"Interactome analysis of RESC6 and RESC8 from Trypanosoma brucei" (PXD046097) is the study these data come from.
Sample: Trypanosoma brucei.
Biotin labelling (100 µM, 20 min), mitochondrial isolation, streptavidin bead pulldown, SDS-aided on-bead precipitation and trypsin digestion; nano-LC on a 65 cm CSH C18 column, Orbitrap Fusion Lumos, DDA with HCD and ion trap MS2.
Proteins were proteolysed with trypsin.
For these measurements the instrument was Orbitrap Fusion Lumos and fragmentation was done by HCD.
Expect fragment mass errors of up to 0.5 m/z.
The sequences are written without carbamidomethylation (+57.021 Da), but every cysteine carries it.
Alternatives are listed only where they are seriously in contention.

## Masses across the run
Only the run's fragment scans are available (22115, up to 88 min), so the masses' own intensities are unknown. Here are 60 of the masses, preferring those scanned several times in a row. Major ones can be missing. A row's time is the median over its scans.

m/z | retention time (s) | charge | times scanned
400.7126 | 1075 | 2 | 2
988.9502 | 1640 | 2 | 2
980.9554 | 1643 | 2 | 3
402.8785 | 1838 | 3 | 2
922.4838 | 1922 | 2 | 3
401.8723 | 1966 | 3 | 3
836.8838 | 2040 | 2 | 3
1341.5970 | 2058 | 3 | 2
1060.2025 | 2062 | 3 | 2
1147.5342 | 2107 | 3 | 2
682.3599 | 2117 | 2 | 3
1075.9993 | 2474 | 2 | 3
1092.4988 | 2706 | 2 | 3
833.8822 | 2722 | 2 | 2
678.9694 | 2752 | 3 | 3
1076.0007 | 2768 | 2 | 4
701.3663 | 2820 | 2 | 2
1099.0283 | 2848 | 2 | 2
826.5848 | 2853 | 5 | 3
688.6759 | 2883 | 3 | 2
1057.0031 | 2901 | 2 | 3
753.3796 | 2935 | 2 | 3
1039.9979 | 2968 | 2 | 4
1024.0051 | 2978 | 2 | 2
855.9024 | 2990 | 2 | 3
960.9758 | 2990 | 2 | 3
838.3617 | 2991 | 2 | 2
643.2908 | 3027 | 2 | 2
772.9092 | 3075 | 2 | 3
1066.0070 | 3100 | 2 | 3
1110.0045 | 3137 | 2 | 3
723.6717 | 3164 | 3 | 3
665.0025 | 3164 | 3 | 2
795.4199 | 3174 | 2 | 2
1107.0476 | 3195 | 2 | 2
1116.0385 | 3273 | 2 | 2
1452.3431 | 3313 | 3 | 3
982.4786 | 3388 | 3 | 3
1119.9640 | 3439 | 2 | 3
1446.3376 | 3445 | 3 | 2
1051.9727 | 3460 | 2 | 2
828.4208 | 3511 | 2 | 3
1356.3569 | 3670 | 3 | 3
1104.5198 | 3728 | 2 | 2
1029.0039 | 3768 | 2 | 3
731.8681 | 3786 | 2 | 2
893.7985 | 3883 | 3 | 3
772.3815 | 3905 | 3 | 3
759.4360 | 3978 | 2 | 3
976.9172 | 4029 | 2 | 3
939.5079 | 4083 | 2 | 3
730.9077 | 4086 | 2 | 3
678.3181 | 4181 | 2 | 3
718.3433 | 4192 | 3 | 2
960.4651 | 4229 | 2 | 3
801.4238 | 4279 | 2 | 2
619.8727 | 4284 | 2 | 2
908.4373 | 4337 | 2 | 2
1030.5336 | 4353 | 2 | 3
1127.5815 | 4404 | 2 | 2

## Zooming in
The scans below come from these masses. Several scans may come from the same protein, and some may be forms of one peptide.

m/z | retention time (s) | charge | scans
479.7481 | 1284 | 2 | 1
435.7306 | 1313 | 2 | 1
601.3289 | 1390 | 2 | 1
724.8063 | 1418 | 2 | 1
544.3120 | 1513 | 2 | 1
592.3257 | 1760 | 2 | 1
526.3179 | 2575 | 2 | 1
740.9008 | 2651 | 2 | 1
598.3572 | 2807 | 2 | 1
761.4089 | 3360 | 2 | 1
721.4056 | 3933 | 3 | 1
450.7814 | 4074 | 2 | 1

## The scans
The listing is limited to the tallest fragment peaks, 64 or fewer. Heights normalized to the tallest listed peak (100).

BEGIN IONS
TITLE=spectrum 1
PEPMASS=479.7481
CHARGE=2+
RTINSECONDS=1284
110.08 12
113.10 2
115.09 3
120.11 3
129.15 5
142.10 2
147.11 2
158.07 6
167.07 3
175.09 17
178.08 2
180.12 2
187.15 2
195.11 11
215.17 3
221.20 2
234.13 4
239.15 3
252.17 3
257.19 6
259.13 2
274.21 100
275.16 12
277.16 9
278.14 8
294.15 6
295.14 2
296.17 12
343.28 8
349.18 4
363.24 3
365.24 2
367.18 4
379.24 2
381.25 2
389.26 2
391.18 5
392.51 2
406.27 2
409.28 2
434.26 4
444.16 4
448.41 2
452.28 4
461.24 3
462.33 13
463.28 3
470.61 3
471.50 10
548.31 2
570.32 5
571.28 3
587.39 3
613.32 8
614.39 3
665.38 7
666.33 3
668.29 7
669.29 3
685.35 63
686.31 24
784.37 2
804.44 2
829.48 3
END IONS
Peptide candidates:
#1 HRFEDVR | confident
Fragment ions: y1 (175.09), y2 (274.21), y3 (389.26), y5 (665.38), b2 (294.15), b4 (570.32), b5 (685.35), b5^2 (343.28), b6 (784.37), y2-NH3 (257.19), y6-NH3 (804.44), b2-NH3 (277.16), b5-NH3 (668.29), imm F (120.11), y5 iso1 (666.33), b5-NH3 iso1 (669.29), b5 iso1 (686.31)

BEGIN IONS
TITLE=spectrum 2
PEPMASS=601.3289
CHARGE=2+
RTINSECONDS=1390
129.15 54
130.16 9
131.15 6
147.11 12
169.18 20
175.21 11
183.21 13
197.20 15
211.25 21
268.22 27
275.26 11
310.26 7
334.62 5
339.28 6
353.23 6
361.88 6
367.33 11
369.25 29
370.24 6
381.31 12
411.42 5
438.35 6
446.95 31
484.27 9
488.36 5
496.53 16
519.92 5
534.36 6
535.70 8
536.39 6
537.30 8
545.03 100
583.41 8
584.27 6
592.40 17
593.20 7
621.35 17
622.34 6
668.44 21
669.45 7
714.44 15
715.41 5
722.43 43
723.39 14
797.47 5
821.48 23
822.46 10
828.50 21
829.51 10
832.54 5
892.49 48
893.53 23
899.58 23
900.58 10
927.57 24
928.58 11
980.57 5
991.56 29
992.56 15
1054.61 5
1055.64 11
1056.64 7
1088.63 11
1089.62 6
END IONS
Peptide candidates:
#1 IPVAVTHDGHR | confident
Fragment ions: y1 (175.21), y3 (369.25), y4 (484.27), y5 (621.35), y6 (722.43), y6^2 (361.88), y7 (821.48), y7^2 (411.42), y8 (892.49), y8^2 (446.95), y9 (991.56), y9^2 (496.53), y10 (1088.63), y10^2 (545.03), b2 (211.25), b3 (310.26), b4 (381.31), a2 (183.21), precursor-H2O^2 (592.40), y3 iso1 (370.24), y5 iso1 (622.34), y6 iso1 (723.39), y7 iso1 (822.46), y8 iso1 (893.53), y9 iso1 (992.56), y10 iso1 (1089.62)

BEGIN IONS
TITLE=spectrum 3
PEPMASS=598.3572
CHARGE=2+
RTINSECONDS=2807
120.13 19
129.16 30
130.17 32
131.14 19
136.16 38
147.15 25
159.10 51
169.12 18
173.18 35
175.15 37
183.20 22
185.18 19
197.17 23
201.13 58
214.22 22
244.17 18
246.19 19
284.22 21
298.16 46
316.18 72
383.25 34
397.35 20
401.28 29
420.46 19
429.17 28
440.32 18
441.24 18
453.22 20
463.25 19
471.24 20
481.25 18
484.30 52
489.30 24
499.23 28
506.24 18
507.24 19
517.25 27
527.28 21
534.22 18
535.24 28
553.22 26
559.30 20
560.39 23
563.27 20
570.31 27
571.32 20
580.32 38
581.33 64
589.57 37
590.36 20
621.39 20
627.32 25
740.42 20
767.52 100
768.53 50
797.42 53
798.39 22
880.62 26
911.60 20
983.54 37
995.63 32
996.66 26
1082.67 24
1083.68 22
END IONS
Peptide candidates:
#1 LSDIGLLTHVK | confident
Fragment ions: y1 (147.15), y2 (246.19), y3 (383.25), y4 (484.30), y7 (767.52), y8 (880.62), y9 (995.63), y10 (1082.67), b2 (201.13), b3 (316.18), b4 (429.17), y1-H2O (129.16), b2-H2O (183.20), b3-H2O (298.16), b6-H2O (581.33), a2 (173.18), a4 (401.28), precursor-H2O^2 (589.57), y7 iso1 (768.53), y9 iso1 (996.66)

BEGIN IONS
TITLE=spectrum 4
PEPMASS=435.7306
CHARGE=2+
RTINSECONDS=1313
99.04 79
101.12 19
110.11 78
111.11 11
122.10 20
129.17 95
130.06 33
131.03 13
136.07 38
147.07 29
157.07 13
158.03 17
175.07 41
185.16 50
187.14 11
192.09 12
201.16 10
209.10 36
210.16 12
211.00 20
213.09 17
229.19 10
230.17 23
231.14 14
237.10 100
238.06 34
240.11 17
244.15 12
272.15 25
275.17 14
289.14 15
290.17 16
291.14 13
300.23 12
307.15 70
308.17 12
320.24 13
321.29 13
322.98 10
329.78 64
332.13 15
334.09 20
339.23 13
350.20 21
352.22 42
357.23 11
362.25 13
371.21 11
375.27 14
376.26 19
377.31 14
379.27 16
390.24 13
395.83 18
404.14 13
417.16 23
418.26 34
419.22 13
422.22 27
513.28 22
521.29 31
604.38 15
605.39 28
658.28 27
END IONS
Peptide candidates:
#1 LVHVDCK | confident
Fragment ions: y1 (147.07), y2 (307.15), y3 (422.22), y4 (521.29), y5 (658.28), y5^2 (329.78), b2 (213.09), b3 (350.20), y1-H2O (129.17), y2-H2O (289.14), y3-H2O (404.14), b3-H2O (332.13), a2 (185.16), imm H (110.11)

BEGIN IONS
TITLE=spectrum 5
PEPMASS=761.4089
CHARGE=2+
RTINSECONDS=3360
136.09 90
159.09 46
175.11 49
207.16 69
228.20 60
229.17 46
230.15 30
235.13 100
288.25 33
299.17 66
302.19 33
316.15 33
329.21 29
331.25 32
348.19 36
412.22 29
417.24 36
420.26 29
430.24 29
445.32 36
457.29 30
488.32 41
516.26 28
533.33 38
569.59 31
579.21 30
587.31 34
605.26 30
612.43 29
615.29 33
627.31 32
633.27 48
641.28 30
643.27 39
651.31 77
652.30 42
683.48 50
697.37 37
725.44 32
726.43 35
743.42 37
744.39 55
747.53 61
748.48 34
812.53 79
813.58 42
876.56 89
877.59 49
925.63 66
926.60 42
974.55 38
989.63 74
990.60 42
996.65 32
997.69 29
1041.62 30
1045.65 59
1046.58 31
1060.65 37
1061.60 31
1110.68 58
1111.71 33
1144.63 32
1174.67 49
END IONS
Peptide candidates:
#1 YALNALEAQM[+15.9949]ILR | confident
Fragment ions: y1 (175.11), y2 (288.25), y6 (747.53), y7 (876.56), y8 (989.63), y9 (1060.65), y10 (1174.67), b2 (235.13), b3 (348.19), b5 (533.33), b9 (974.55), b5-NH3 (516.26), a2 (207.16), y6 iso1 (748.48), y7 iso1 (877.59), y8 iso1 (990.60), y9 iso1 (1061.60)

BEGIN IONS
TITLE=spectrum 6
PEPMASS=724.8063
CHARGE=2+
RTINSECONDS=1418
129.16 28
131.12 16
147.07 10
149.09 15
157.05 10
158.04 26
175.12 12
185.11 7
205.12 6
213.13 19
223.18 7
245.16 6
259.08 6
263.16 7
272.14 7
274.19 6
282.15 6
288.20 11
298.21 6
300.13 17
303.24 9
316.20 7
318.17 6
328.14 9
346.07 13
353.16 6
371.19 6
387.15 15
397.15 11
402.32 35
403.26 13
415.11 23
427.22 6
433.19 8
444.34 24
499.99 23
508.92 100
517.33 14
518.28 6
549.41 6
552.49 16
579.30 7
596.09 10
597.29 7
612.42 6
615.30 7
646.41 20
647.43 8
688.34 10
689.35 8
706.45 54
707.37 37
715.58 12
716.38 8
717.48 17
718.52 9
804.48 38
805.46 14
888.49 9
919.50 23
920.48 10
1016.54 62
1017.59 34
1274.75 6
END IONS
Peptide candidates: no peptide assigned

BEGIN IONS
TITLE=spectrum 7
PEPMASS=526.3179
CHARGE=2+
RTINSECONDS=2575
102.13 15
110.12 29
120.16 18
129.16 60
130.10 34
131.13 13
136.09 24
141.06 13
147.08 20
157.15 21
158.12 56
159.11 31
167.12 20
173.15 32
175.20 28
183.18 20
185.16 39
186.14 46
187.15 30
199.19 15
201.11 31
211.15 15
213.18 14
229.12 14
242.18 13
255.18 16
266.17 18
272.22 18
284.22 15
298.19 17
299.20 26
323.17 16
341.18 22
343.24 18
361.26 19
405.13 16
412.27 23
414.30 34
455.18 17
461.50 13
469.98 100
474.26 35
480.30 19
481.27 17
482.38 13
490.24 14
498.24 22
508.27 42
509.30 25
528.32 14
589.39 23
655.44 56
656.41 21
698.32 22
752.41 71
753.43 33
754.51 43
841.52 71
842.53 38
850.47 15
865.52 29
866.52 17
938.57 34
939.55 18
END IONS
Peptide candidates:
#1 IPSVQLAAPR | confident
Fragment ions: y1 (175.20), y2 (272.22), y3 (343.24), y4 (414.30), y6 (655.44), y7 (754.51), y8 (841.52), y9 (938.57), y9^2 (469.98), b2 (211.15), b3 (298.19), y1-H2O (157.15), y2-NH3 (255.18), b5-NH3 (508.27), a2 (183.18), y6 iso1 (656.41), y8 iso1 (842.53), y9 iso1 (939.55)

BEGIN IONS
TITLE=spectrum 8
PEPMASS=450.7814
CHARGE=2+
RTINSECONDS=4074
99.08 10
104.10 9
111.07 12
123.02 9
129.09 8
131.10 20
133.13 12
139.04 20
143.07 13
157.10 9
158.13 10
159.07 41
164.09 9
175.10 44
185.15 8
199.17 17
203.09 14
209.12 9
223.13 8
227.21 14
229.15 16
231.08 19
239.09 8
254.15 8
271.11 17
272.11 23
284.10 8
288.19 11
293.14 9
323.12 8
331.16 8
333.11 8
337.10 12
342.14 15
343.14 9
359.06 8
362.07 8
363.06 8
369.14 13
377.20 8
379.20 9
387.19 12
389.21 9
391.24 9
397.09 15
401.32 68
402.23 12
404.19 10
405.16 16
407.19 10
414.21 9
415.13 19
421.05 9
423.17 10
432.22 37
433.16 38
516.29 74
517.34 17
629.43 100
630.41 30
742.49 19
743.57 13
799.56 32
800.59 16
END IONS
Peptide candidates:
#1 TGLLDLLR | confident
Fragment ions: y1 (175.10), y2 (288.19), y3 (401.32), y4 (516.29), y5 (629.43), y6 (742.49), y7 (799.56), b2 (159.07), b3 (272.11), y1-H2O (157.10), y1-NH3 (158.13), b3-H2O (254.15), a2 (131.10), y3 iso1 (402.23), y4 iso1 (517.34), y5 iso1 (630.41), y7 iso1 (800.59)

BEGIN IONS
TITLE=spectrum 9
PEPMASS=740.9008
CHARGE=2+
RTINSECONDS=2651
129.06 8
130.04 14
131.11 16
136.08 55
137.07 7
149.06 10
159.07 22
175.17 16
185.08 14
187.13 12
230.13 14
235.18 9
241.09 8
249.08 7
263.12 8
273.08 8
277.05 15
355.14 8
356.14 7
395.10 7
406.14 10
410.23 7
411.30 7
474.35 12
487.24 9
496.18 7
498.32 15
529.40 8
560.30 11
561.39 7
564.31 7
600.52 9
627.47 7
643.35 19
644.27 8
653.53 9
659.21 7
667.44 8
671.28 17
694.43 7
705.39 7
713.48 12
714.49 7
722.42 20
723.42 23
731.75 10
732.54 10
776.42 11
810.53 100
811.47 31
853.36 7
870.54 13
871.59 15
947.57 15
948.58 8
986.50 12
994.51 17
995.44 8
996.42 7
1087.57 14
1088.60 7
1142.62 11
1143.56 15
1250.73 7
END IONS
Peptide candidates:
#1 FEEQHPLLAGALR | confident
Fragment ions: y1 (175.17), y5 (487.24), y6 (600.52), y7 (713.48), y8 (810.53), y9 (947.57), y9^2 (474.35), y12^2 (667.44), b2 (277.05), b3 (406.14), b5 (671.28), b8 (994.51), a2 (249.08), a5 (643.35), a7 (853.36), precursor-H2O^2 (731.75), y7 iso1 (714.49), y8 iso1 (811.47), y9 iso1 (948.58), b8 iso1 (995.44)

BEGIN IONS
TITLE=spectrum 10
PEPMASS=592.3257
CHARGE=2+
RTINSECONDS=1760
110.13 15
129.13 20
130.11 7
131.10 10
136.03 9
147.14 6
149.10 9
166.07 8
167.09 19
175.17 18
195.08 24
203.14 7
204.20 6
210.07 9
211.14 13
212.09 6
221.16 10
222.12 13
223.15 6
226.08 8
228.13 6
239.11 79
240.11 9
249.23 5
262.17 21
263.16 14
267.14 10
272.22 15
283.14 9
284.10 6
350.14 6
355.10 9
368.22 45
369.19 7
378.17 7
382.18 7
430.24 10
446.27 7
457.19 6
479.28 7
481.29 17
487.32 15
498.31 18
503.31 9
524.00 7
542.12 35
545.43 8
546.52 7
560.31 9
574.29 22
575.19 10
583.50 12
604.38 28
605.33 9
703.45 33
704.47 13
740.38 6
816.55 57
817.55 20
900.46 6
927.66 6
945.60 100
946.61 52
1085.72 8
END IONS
Peptide candidates:
#1 THELVTSQLR | confident
Fragment ions: y1 (175.17), y4 (503.31), y5 (604.38), y6 (703.45), y7 (816.55), y8 (945.60), y9^2 (542.12), b2 (239.11), b3 (368.22), b4 (481.29), y8-H2O (927.66), b2-H2O (221.16), b2-NH3 (222.12), b3-H2O (350.14), a2 (211.14), a7 (740.38), precursor-H2O^2 (583.50), imm H (110.13), b3 iso1 (369.19), y5 iso1 (605.33), y6 iso1 (704.47), y7 iso1 (817.55), y8 iso1 (946.61)

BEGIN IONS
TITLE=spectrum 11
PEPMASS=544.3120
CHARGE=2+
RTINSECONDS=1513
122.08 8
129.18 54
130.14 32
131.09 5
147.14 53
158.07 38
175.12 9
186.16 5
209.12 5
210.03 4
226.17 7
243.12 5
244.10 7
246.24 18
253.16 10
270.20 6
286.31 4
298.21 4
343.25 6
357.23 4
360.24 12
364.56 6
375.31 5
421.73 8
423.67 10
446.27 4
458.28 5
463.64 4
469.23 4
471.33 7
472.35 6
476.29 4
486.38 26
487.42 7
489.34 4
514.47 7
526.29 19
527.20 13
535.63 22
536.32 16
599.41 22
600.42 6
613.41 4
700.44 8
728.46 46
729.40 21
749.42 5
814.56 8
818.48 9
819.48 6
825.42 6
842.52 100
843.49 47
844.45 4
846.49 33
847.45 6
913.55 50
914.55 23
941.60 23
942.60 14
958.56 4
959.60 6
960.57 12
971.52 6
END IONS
Peptide candidates:
#1 IRSEIENVK | confident
Fragment ions: y1 (147.14), y2 (246.24), y3 (360.24), y4 (489.34), y7 (818.48), b2 (270.20), b3 (357.23), b4 (486.38), b5 (599.41), b6 (728.46), b7 (842.52), b7^2 (421.73), b8 (941.60), y1-H2O (129.18), y3-NH3 (343.25), y4-H2O (471.33), b2-NH3 (253.16), b4-NH3 (469.23), b7-NH3 (825.42), a4 (458.28), a6 (700.44), precursor-H2O^2 (535.63), b4 iso1 (487.42), b5 iso1 (600.42), b6 iso1 (729.40), y7 iso1 (819.48), b7 iso1 (843.49), b8 iso1 (942.60)

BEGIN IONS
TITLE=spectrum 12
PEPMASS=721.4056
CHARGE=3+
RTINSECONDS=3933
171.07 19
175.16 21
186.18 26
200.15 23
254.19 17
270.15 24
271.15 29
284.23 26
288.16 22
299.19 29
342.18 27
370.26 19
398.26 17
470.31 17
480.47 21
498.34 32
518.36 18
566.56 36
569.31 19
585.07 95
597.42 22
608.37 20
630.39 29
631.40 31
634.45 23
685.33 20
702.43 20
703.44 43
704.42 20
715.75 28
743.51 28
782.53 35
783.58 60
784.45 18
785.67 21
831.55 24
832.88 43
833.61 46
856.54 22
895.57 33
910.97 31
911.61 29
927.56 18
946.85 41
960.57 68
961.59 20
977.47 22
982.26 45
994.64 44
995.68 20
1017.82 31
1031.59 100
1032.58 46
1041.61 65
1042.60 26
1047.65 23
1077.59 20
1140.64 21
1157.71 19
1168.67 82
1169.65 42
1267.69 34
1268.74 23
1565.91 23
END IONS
Peptide candidates:
#1 KAAAGVVGGAIVHAEEALETLR | confident
Fragment ions: y1 (175.16), y2 (288.16), y4 (518.36), y5 (631.40), y6 (702.43), y7 (831.55), y8 (960.57), y9 (1031.59), y10 (1168.67), y10^2 (585.07), y11 (1267.69), y11^2 (634.45), y15 (1565.91), y15^2 (783.58), y16^2 (832.88), y18^2 (910.97), y19^2 (946.85), y20^2 (982.26), y21^2 (1017.82), b2 (200.15), b3 (271.15), b4 (342.18), b6 (498.34), b7 (597.42), b7^2 (299.19), b10 (782.53), b11 (895.57), b13^2 (566.56), y2-H2O (270.15), y6-NH3 (685.33), b3-NH3 (254.19), a6 (470.31), b12 or b21^2 (994.64), precursor-H2O^3 (715.75), y8 iso1 (961.59), y9 iso1 (1032.58), y10 iso1 (1169.65), y11 iso1 (1268.74)

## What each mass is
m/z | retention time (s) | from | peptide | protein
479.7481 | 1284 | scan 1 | HRFEDVR | Uncharacterized protein (Q38E61)
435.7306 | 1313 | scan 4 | LVHVDCK | Tb08.29O4.390
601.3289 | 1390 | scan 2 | IPVAVTHDGHR | 40S ribosomal protein S4 (Q386F2)
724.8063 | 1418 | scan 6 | unlabelled | -
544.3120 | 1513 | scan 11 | IRSEIENVK | -
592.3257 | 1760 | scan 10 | THELVTSQLR | Tb08.29O4.390
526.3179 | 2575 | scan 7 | IPSVQLAAPR | H2F1
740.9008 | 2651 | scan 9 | FEEQHPLLAGALR | Uncharacterized protein (Q4GZ99)
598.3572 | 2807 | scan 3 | LSDIGLLTHVK | H2F1
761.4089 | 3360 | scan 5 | YALNALEAQM[+15.9949]ILR | 40S ribosomal protein S4 (Q386F2)
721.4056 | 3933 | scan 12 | KAAAGVVGGAIVHAEEALETLR | Uncharacterized protein (Q38E61)
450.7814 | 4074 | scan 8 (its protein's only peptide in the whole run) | TGLLDLLR | Uncharacterized protein (Q38C69) (rests on one peptide)

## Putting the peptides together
- Scans 1 and 12: 2 peptides of Uncharacterized protein (Tb09.211.0950, Q38E61). These scans cover residues 182-188 and 893-914 of its 966 residues.
- Scans 2 and 5: 2 peptides of 40S ribosomal protein S4 (Tb11.02.1085, Q386F2). These scans cover residues 51-63 and 133-143 of its 273 residues.
- Scans 3 and 7: 2 peptides of REH2-associated factor 1 (H2F1, Q585P3). These scans cover residues 29-38 and 434-444 of its 524 residues.
- Scans 4 and 10: 2 peptides of Electron transfer flavoprotein-ubiquinone oxidoreductase (Tb08.29O4.390, Q57VN1). These scans cover residues 300-309 and 381-387 of its 564 residues.